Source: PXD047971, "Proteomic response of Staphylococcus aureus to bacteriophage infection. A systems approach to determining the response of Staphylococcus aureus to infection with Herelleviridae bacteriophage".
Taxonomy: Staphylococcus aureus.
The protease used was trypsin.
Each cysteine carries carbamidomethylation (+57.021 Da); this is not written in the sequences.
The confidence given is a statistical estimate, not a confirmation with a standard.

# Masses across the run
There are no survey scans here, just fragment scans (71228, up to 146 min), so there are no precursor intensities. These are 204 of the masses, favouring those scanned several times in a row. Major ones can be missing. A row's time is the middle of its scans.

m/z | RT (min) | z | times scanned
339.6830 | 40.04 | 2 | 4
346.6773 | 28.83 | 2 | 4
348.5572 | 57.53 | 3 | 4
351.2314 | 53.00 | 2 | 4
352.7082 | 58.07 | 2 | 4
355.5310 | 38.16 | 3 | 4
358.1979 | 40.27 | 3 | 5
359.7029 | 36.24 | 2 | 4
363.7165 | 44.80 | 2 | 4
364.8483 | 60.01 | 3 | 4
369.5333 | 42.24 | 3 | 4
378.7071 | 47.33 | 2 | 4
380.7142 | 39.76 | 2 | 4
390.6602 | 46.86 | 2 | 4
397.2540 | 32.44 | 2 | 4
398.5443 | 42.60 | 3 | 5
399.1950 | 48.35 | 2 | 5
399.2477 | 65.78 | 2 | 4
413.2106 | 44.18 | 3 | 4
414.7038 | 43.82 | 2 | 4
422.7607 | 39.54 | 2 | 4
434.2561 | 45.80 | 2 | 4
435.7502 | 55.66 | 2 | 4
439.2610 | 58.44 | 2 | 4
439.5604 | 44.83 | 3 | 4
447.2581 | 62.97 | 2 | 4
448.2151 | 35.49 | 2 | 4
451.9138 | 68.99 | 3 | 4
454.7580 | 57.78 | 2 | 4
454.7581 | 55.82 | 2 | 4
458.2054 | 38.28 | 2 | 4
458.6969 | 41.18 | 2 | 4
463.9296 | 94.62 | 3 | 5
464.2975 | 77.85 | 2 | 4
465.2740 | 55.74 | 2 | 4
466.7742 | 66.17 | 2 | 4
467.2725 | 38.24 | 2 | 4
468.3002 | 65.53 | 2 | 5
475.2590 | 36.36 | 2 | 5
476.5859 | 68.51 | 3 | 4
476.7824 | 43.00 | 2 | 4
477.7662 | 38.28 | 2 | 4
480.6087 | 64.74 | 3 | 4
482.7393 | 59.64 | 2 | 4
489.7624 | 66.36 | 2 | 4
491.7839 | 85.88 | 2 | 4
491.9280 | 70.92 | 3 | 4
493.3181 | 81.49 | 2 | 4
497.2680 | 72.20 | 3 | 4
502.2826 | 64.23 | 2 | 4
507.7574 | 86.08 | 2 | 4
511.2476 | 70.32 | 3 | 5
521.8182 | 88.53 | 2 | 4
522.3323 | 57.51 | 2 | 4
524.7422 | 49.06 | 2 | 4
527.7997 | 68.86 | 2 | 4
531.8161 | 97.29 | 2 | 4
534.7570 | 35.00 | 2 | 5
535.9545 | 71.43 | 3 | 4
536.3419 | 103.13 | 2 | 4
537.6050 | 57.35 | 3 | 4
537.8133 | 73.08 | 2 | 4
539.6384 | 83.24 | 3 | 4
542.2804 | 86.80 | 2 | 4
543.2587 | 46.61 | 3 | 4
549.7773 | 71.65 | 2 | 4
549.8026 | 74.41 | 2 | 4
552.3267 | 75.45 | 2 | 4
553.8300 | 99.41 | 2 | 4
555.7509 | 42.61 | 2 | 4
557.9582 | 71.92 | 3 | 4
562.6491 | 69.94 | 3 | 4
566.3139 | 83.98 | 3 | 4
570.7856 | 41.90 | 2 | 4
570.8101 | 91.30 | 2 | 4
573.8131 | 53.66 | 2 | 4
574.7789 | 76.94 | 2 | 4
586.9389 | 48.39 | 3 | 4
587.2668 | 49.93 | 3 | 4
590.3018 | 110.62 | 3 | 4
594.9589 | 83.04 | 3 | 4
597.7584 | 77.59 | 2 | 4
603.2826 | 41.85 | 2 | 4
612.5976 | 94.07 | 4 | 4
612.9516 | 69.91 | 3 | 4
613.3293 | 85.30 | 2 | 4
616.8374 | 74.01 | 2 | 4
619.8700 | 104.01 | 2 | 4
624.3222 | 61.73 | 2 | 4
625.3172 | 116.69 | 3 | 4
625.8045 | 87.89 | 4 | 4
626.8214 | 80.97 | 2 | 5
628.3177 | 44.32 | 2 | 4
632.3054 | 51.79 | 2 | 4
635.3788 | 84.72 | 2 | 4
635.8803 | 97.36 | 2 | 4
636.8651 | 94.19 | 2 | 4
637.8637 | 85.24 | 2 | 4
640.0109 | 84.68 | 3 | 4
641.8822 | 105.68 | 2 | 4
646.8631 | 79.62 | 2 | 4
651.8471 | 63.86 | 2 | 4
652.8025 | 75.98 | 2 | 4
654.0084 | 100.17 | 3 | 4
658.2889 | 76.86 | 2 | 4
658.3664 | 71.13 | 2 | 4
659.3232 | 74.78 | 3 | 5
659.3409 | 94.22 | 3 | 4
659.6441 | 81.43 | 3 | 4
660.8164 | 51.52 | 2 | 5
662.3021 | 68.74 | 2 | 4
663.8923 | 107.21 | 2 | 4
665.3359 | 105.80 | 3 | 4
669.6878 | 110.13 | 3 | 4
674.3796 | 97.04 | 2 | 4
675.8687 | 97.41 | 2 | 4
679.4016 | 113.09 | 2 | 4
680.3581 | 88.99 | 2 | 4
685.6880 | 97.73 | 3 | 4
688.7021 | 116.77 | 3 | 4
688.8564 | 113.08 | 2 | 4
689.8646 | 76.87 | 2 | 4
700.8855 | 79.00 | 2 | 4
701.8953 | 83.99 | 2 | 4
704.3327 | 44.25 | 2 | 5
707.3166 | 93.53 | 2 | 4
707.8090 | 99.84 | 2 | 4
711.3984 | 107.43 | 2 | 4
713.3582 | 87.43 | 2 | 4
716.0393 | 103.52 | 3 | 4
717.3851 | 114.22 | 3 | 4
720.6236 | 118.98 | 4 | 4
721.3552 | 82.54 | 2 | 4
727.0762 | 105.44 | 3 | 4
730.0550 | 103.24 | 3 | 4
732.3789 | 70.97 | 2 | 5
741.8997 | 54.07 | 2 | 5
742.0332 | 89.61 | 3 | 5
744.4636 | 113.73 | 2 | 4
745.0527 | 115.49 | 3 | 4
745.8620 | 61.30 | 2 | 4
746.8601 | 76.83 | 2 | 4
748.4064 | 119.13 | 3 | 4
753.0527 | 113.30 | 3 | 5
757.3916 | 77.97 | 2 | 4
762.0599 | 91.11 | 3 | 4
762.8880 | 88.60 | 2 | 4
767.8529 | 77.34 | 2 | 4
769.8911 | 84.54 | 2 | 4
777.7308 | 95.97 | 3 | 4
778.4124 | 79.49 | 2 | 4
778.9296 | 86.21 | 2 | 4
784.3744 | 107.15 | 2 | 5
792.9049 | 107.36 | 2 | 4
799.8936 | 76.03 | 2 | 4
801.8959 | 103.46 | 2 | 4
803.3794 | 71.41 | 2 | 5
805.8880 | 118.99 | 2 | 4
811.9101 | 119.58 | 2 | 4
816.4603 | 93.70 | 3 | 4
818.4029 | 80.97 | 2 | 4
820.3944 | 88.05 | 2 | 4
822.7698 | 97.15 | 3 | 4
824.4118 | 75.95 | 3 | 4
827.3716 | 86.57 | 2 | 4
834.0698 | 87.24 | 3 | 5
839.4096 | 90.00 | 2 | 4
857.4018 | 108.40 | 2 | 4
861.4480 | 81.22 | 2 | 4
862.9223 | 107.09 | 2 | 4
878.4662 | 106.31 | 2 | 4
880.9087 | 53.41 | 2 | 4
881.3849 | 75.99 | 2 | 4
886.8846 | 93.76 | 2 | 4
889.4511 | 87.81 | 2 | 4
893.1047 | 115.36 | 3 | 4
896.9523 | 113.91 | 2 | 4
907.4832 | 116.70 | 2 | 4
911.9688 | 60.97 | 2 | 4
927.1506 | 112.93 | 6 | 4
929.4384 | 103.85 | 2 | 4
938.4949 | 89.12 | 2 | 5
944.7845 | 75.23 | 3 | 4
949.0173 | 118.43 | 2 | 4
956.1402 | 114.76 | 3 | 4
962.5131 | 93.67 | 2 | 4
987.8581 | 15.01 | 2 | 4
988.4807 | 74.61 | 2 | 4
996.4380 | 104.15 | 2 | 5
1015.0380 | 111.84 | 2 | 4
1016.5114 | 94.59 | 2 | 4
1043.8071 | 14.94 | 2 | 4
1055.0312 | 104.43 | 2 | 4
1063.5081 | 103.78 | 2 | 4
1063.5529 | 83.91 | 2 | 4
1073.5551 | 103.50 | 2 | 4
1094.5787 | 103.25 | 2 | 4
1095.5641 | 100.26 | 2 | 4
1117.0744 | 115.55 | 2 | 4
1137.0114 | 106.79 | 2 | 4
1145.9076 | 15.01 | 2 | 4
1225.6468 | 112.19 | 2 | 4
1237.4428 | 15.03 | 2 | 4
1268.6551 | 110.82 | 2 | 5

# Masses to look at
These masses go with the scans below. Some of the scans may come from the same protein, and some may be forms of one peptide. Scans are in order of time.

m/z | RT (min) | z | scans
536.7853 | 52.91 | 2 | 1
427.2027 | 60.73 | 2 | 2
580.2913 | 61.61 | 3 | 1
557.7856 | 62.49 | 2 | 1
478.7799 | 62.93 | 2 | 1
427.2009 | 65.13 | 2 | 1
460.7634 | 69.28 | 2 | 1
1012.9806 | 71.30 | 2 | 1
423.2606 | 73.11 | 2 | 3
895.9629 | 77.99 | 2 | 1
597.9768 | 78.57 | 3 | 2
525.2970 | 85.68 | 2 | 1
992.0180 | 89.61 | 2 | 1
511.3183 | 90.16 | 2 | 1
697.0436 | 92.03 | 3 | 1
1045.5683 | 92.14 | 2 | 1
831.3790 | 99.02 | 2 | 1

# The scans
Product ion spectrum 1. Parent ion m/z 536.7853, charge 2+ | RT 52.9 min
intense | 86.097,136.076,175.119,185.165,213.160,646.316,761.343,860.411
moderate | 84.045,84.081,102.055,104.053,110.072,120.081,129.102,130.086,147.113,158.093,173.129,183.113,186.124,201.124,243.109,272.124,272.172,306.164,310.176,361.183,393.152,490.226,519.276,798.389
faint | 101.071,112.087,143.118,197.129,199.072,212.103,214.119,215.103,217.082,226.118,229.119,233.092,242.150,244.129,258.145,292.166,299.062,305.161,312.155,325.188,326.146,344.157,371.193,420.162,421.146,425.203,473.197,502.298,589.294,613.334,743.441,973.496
Hits:
  VLVDGVEGER - 99%
Ion assignments: 84.05 [imm E-H2O], 86.10 [imm L/I], 102.06 [imm E], 112.09 [imm R-NH3], 158.09 [y1-NH3], 175.12 [y1], 185.17 [a2], 201.12 [internal-VE-CO], 213.16 [b2], 215.10 [internal-VD], 229.12 [internal-VE], 272.12 [internal-VDG], 344.16 [y3-NH3], 361.18 [y3], 371.19 [internal-VDGV], 473.20 [y4-NH3], 490.23 [y4], 589.29 [y5], 646.32 [y6], 761.34 [y7], 860.41 [y8], 973.50 [y9]

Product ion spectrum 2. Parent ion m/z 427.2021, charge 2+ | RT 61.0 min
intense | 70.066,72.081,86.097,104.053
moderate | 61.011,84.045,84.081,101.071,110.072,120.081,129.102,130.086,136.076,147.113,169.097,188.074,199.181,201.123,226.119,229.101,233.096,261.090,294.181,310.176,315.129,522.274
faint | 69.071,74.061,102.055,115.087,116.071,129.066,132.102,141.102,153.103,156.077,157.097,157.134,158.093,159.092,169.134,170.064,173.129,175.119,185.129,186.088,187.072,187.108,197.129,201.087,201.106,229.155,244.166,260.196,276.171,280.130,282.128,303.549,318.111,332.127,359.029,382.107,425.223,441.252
Hits:
  MEAPMFK - 99%
Ion assignments: 70.07 [imm P], 84.05 [imm E-H2O], 84.08 [imm K-NH3], 102.06 [imm E], 104.05 [imm M], 120.08 [imm F], 129.10 [y1-H2O], 130.09 [y1-NH3], 147.11 [y1], 233.10 [a2], 261.09 [b2], 276.17 [y2-H2O], 294.18 [y2], 332.13 [b3], 425.22 [y3], 522.27 [y4]

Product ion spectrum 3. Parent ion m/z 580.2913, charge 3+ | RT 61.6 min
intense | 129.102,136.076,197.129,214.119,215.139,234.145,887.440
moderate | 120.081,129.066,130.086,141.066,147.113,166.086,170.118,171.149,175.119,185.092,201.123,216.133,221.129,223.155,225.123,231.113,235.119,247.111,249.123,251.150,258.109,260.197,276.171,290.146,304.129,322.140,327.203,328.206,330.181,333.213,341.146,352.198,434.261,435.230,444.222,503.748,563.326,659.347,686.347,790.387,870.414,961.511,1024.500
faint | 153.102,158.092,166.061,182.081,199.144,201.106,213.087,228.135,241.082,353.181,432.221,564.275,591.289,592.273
Hits:
  EIQETLHPMGGLQER at M+1 - 90%
Ion assignments: 158.09 [y1-NH3], 175.12 [y1], 215.14 [a2], 225.12 [b2-H2O], 228.14 [internal-GGL], 352.20 [internal-TLH], 353.18 [b3-H2O], 432.22 [y3], 444.22 [y8^2+], 503.75 [y9-H2O^2+], 659.35 [y6], 790.39 [y7], 870.41 [y8-NH3], 887.44 [y8], 1024.50 [y9]

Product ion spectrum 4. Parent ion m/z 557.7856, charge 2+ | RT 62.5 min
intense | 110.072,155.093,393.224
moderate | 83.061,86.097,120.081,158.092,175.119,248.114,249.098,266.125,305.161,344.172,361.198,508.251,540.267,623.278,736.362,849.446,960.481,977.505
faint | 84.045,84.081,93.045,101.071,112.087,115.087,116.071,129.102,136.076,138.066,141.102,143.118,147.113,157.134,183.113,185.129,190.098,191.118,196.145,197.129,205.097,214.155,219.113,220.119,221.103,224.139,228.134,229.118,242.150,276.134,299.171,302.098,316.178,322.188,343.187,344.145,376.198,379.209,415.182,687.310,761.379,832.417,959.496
Hits:
  HQLLDDAFR - 99%
Ion assignments: 84.05 [imm Q-NH3], 86.10 [imm L/I], 101.07 [imm Q], 110.07 [imm H], 112.09 [imm R-NH3], 120.08 [imm F], 158.09 [y1-NH3], 175.12 [y1], 191.12 [internal-AF-CO], 214.16 [internal-QL-CO], 219.11 [internal-AF], 229.12 [internal-LD], 242.15 [internal-QL], 248.11 [b2-H2O], 249.10 [b2-NH3], 266.13 [b2], 302.10 [internal-DDA], 305.16 [y2-NH3], 322.19 [y2], 344.15 [internal-LDD], 361.20 [b3-H2O], 376.20 [y3-NH3], 379.21 [b3], 393.22 [y3], 415.18 [internal-LDDA], 508.25 [y4], 623.28 [y5], 736.36 [y6], 832.42 [y7-NH3], 849.45 [y7], 959.50 [y8-H2O], 960.48 [y8-NH3], 977.51 [y8]

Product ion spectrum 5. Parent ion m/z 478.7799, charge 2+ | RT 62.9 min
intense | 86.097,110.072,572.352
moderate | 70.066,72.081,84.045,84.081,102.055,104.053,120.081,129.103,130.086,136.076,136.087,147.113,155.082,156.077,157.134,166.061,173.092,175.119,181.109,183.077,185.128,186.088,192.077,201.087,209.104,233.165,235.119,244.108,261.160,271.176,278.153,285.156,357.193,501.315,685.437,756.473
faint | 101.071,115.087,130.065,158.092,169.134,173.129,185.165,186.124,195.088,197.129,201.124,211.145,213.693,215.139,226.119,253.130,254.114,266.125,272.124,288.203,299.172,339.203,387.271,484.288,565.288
Hits:
  EAALANVIR - 99%
Ion assignments: 72.08 [imm V], 84.05 [imm E-H2O], 86.10 [imm L/I], 102.06 [a1], 157.13 [internal-AL-CO], 158.09 [y1-NH3], 173.09 [a2], 175.12 [y1], 183.08 [b2-H2O], 185.13 [internal-AL], 186.09 [internal-AN], 201.09 [b2], 254.11 [b3-H2O], 271.18 [y2-NH3], 272.12 [b3], 285.16 [internal-ANV], 288.20 [y2], 299.17 [internal-LAN], 387.27 [y3], 484.29 [y4-NH3], 501.32 [y4], 572.35 [y5], 685.44 [y6], 756.47 [y7]

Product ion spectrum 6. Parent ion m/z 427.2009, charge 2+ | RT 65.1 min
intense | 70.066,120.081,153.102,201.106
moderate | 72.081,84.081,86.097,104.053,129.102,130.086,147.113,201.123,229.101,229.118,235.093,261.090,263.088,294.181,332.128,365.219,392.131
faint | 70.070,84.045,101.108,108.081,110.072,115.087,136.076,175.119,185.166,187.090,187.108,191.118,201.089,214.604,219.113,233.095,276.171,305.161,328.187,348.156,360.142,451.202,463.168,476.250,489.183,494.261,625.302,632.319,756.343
Same precursor as scan 2, but 4 min later. The peaks in common include that scan's b2, b3, y1 and y2.
Hits:
  MEAPMFK - 80%
Ion assignments: 70.07 [imm P], 84.05 [imm E-H2O], 84.08 [imm K-NH3], 101.11 [imm K], 104.05 [imm M], 120.08 [imm F], 129.10 [y1-H2O], 130.09 [y1-NH3], 147.11 [y1], 201.09 [internal-EA], 201.11 [internal-PM-CO], 229.10 [internal-PM], 233.10 [a2], 261.09 [b2], 276.17 [y2-H2O], 294.18 [y2], 332.13 [b3]

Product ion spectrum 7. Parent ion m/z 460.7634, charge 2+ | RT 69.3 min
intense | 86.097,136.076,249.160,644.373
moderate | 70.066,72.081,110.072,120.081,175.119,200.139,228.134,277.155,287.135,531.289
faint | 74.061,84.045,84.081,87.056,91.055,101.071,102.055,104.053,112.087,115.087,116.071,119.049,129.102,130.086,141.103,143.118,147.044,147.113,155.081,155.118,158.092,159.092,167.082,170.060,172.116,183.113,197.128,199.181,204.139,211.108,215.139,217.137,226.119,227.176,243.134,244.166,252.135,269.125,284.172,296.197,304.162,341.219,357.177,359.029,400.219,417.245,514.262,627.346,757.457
Hits:
  YLLNIER - 99%
Ion assignments: 84.05 [imm E-H2O], 86.10 [imm L/I], 87.06 [imm N], 102.06 [imm E], 112.09 [imm R-NH3], 136.08 [imm Y], 158.09 [y1-NH3], 175.12 [y1], 199.18 [internal-LL-CO], 200.14 [internal-LN-CO], 215.14 [internal-IE-CO], 227.18 [internal-LL], 228.13 [internal-LN], 243.13 [internal-IE], 249.16 [a2], 277.16 [b2], 287.14 [y2-NH3], 304.16 [y2], 341.22 [internal-LLN], 357.18 [internal-NIE], 400.22 [y3-NH3], 417.25 [y3], 514.26 [y4-NH3], 531.29 [y4], 627.35 [y5-NH3], 644.37 [y5], 757.46 [y6]

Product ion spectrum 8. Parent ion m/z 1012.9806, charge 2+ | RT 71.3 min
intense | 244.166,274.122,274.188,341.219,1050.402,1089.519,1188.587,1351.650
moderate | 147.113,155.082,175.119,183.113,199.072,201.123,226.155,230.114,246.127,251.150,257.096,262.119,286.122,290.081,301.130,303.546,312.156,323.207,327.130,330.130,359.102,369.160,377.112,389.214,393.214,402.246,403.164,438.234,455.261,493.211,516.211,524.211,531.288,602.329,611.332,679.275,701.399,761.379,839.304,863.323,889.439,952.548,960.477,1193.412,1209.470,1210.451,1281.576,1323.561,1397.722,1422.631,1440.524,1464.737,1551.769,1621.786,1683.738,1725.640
Hits: no confident match
A peptide near this m/z would explain some peaks: ENTQSLYVEAQTEEQVR, charge 2, m/z 1012.48; its peaks: 175.12 [y1], 274.19 [y2], 402.25 [y3], 531.29 [y4], 761.38 [y6], 889.44 [y7], 960.48 [y8], 1089.52 [y9], 1188.59 [y10], 1351.65 [y11], 1464.74 [y12], 1551.77 [y13]

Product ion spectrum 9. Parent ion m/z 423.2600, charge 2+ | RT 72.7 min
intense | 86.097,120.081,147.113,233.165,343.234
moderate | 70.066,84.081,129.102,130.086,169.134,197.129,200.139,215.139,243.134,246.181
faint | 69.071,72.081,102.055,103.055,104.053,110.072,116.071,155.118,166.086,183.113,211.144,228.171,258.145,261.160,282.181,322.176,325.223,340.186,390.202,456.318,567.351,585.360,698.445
Hits:
  ITKIENK - 60%
  LTKIENK - 10%
Ion assignments (best match): 84.08 [imm K-NH3], 86.10 [imm L/I], 102.06 [imm E], 129.10 [y1-H2O], 130.09 [y1-NH3], 147.11 [y1], 197.13 [b2-H2O], 215.14 [b2], 243.13 [internal-IE], 325.22 [b3-H2O], 343.23 [b3], 390.20 [y3], 456.32 [b4], 567.35 [b5-H2O], 585.36 [b5]

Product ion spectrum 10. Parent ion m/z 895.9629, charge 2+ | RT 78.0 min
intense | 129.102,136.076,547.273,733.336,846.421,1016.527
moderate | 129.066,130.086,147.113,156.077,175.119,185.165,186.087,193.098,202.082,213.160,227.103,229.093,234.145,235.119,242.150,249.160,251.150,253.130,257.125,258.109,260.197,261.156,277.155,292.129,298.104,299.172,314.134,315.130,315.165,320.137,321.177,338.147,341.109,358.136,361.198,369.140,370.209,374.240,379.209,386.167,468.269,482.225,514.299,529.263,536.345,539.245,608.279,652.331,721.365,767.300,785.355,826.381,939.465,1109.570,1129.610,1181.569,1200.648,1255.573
Hits:
  NNEIHIQQYDYLLK - 90%
Ion assignments: 129.10 [y1-H2O], 130.09 [y1-NH3], 136.08 [imm Y], 147.11 [y1], 229.09 [b2], 260.20 [y2], 341.11 [b3-NH3], 358.14 [b3], 370.21 [internal-IQQ], 379.21 [internal-HIQ], 536.35 [y4], 608.28 [b5], 721.37 [b6], 1255.57 [b10]

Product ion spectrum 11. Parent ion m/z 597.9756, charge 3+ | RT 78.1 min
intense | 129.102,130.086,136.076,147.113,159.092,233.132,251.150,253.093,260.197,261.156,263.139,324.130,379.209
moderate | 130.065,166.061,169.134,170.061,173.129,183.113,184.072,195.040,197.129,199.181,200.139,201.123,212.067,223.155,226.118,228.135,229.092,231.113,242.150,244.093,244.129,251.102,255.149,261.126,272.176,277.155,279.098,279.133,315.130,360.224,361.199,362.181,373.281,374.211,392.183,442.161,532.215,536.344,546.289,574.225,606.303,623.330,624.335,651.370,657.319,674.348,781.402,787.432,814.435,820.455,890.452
Hits:
  NNEIHIQQYDYLLK at M+1 - 99%
Ion assignments: 129.10 [y1-H2O], 130.09 [y1-NH3], 136.08 [imm Y], 147.11 [y1], 212.07 [b2-NH3], 229.09 [b2], 260.20 [y2], 373.28 [y3], 379.21 [internal-HIQ], 392.18 [internal-DYL], 442.16 [internal-YDY], 536.34 [y4], 651.37 [y5], 814.44 [y6]

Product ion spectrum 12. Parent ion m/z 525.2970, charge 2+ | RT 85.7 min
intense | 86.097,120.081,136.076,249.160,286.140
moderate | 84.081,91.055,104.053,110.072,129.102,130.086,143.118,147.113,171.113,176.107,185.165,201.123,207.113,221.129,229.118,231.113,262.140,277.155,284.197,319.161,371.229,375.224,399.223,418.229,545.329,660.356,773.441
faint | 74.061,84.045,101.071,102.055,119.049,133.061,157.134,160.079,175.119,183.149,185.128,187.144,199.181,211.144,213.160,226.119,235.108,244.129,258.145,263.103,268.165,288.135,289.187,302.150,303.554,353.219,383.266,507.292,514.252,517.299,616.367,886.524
Hits:
  YIIDGLLDK - 99%
Ion assignments: 84.08 [imm K-NH3], 86.10 [imm L/I], 129.10 [y1-H2O], 130.09 [y1-NH3], 136.08 [imm Y], 143.12 [internal-GL-CO], 147.11 [y1], 171.11 [internal-GL], 201.12 [internal-ID-CO], 229.12 [internal-ID], 244.13 [y2-H2O], 249.16 [a2], 262.14 [y2], 277.16 [b2], 284.20 [internal-GLL], 286.14 [internal-IDG], 375.22 [y3], 399.22 [internal-IIDG], 545.33 [y5], 660.36 [y6], 773.44 [y7], 886.52 [y8]

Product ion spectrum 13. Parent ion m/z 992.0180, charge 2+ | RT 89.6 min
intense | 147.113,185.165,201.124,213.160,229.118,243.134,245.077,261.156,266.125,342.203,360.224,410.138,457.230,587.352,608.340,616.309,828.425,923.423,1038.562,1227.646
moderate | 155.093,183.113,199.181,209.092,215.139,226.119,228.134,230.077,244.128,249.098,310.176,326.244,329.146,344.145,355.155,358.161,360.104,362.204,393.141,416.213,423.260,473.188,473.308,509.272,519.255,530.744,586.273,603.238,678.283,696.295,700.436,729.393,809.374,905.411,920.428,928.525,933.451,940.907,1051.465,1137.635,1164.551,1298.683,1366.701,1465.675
Hits:
  DLLDEVAGNQNNINLVNK - 90%
Ion assignments: 147.11 [y1], 201.12 [a2], 228.13 [internal-VAG], 229.12 [b2], 244.13 [y2-NH3], 261.16 [y2], 342.20 [b3], 344.15 [internal-DEV], 358.16 [internal-LDE], 360.22 [y3], 457.23 [b4], 473.31 [y4], 586.27 [b5], 587.35 [y5], 700.44 [y6], 928.53 [y8], 1227.65 [y11], 1298.68 [y12]

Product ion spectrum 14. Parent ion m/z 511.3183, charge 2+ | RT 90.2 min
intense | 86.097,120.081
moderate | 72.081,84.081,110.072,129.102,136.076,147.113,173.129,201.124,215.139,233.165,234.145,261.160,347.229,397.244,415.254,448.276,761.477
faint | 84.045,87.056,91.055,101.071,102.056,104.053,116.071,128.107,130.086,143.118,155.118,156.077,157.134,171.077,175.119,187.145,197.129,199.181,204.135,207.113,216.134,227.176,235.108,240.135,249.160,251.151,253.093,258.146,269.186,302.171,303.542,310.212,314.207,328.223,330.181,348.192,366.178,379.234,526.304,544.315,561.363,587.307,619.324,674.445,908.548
Hits:
  IFSIITLSK - 99%
Ion assignments: 84.08 [imm K-NH3], 86.10 [imm L/I], 120.08 [imm F], 129.10 [y1-H2O], 130.09 [y1-NH3], 147.11 [y1], 173.13 [internal-SI-CO], 187.15 [internal-IT-CO], 197.13 [internal-IT-H2O], 199.18 [internal-II-CO], 201.12 [internal-SI], 207.11 [internal-FS-CO], 215.14 [internal-IT], 216.13 [y2-H2O], 227.18 [internal-II], 233.17 [a2], 234.15 [y2], 235.11 [internal-FS], 261.16 [b2], 302.17 [internal-TLS], 310.21 [internal-IIT-H2O], 314.21 [internal-SII], 328.22 [internal-IIT], 330.18 [b3-H2O], 347.23 [y3], 348.19 [b3], 415.25 [internal-SIIT], 448.28 [y4], 561.36 [y5], 674.45 [y6], 761.48 [y7], 908.55 [y8]

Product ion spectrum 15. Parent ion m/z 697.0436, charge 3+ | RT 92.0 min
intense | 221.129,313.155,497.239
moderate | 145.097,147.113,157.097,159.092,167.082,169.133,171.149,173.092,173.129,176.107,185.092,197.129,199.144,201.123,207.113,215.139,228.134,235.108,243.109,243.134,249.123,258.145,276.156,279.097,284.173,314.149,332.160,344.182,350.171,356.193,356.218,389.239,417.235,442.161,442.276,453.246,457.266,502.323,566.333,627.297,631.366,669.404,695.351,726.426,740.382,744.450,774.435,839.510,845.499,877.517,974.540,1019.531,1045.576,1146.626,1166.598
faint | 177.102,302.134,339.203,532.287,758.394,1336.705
Hits:
  VVIGGQQAGLFGGPLYTFHK - 90%
Ion assignments: 147.11 [y1], 171.15 [a2], 199.14 [b2], 284.17 [y2], 453.25 [y7^2+], 532.29 [y4], 695.35 [y5], 1019.53 [y9], 1166.60 [y10], 1336.71 [y12]
Looks chimeric with: TFTAETLELLEK, charge 2, m/z 697.87; its peaks: 249.12 [b2], 276.16 [y2], 350.17 [b3], 389.24 [y3], 502.32 [y4], 631.37 [y5], 744.45 [y6], 845.50 [y7], 974.54 [y8], 1045.58 [y9], 1146.63 [y10]

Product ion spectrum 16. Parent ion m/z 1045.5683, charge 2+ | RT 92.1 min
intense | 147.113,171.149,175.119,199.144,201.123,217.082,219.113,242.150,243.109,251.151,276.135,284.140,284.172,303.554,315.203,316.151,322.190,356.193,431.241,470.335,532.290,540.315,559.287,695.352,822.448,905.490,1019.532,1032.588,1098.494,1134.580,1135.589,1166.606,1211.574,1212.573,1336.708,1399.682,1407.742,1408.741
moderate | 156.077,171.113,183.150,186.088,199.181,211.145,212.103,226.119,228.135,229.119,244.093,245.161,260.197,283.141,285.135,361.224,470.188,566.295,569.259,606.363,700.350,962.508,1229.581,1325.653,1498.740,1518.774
Hits:
  VVIGGQQAGLFGGPLYTFHK at M+1 - 99%
Ion assignments: 147.11 [y1], 171.15 [a2], 199.14 [b2], 212.10 [internal-GGP], 228.14 [internal-IGG], 242.15 [internal-AGL], 243.11 [internal-GGQ], 284.17 [y2], 356.19 [internal-IGGQ], 431.24 [y3], 532.29 [y4], 695.35 [y5], 905.49 [y7], 962.51 [y8], 1019.53 [y9], 1166.61 [y10], 1336.71 [y12], 1407.74 [y13], 1408.74 [y13 iso1], 1518.77 [y14-NH3]

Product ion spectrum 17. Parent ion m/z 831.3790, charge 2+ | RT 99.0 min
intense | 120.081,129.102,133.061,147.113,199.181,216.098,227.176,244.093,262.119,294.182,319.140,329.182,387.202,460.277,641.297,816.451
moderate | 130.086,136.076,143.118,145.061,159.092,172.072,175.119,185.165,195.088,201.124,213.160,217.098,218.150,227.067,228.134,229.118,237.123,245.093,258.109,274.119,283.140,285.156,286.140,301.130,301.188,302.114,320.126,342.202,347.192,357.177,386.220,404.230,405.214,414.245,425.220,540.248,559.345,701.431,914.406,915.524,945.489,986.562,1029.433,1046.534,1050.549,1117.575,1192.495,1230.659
Hits:
  IIDQYDSWTDMFK - 99%
Ion assignments: 120.08 [imm F], 129.10 [y1-H2O], 130.09 [y1-NH3], 136.08 [imm Y], 147.11 [y1], 159.09 [imm W], 199.18 [a2], 227.18 [b2], 294.18 [y2], 342.20 [b3], 357.18 [internal-IDQ], 425.22 [y3], 540.25 [y4], 641.30 [y5], 914.41 [y7], 1029.43 [y8], 1192.50 [y9]
Looks chimeric with: FNGILATEGAEVLEAK, charge 2, m/z 831.44; its peaks: 218.15 [y2], 262.12 [b2], 319.14 [b3], 347.19 [y3], 460.28 [y4], 559.35 [y5], 945.49 [y9], 1046.53 [y10], 1117.58 [y11], 1230.66 [y12]

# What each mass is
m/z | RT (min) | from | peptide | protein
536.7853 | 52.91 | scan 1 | VLVDGVEGER | bshC
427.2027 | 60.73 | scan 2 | MEAPMFK | bshC
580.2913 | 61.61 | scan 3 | EIQETLHPMGGLQER at M+1 | bshC
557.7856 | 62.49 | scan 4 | HQLLDDAFR | bshC
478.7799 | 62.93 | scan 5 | EAALANVIR | bshC
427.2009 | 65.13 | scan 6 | MEAPMFK (uncertain) | bshC, if the peptide is right
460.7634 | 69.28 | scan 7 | YLLNIER | bshC
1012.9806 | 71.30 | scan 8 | no label | -
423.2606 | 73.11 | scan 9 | ITKIENK (uncertain) | ctsR, if the peptide is right
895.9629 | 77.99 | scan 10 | NNEIHIQQYDYLLK | bshC
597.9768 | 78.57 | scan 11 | NNEIHIQQYDYLLK at M+1 | bshC
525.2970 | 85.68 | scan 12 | YIIDGLLDK | ctsR
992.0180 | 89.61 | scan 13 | DLLDEVAGNQNNINLVNK | bshC
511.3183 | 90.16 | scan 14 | IFSIITLSK | bshC
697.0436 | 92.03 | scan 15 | VVIGGQQAGLFGGPLYTFHK | bshC
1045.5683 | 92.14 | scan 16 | VVIGGQQAGLFGGPLYTFHK at M+1 | bshC
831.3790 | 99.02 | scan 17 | IIDQYDSWTDMFK | bshC

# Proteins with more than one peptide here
- Scans 1, 2, 3, 4, 5, 7, 10, 11, 13, 14, 15, 16 and 17: 11 peptides of Putative cysteine ligase BshC (bshC, Q99UT3). These scans cover residues 51-59, 84-112, 203-215, 240-246, 252-260, 400-409, 438-469, 471-477 and 488-502 of its 537 residues. Scan 6 may belong here too.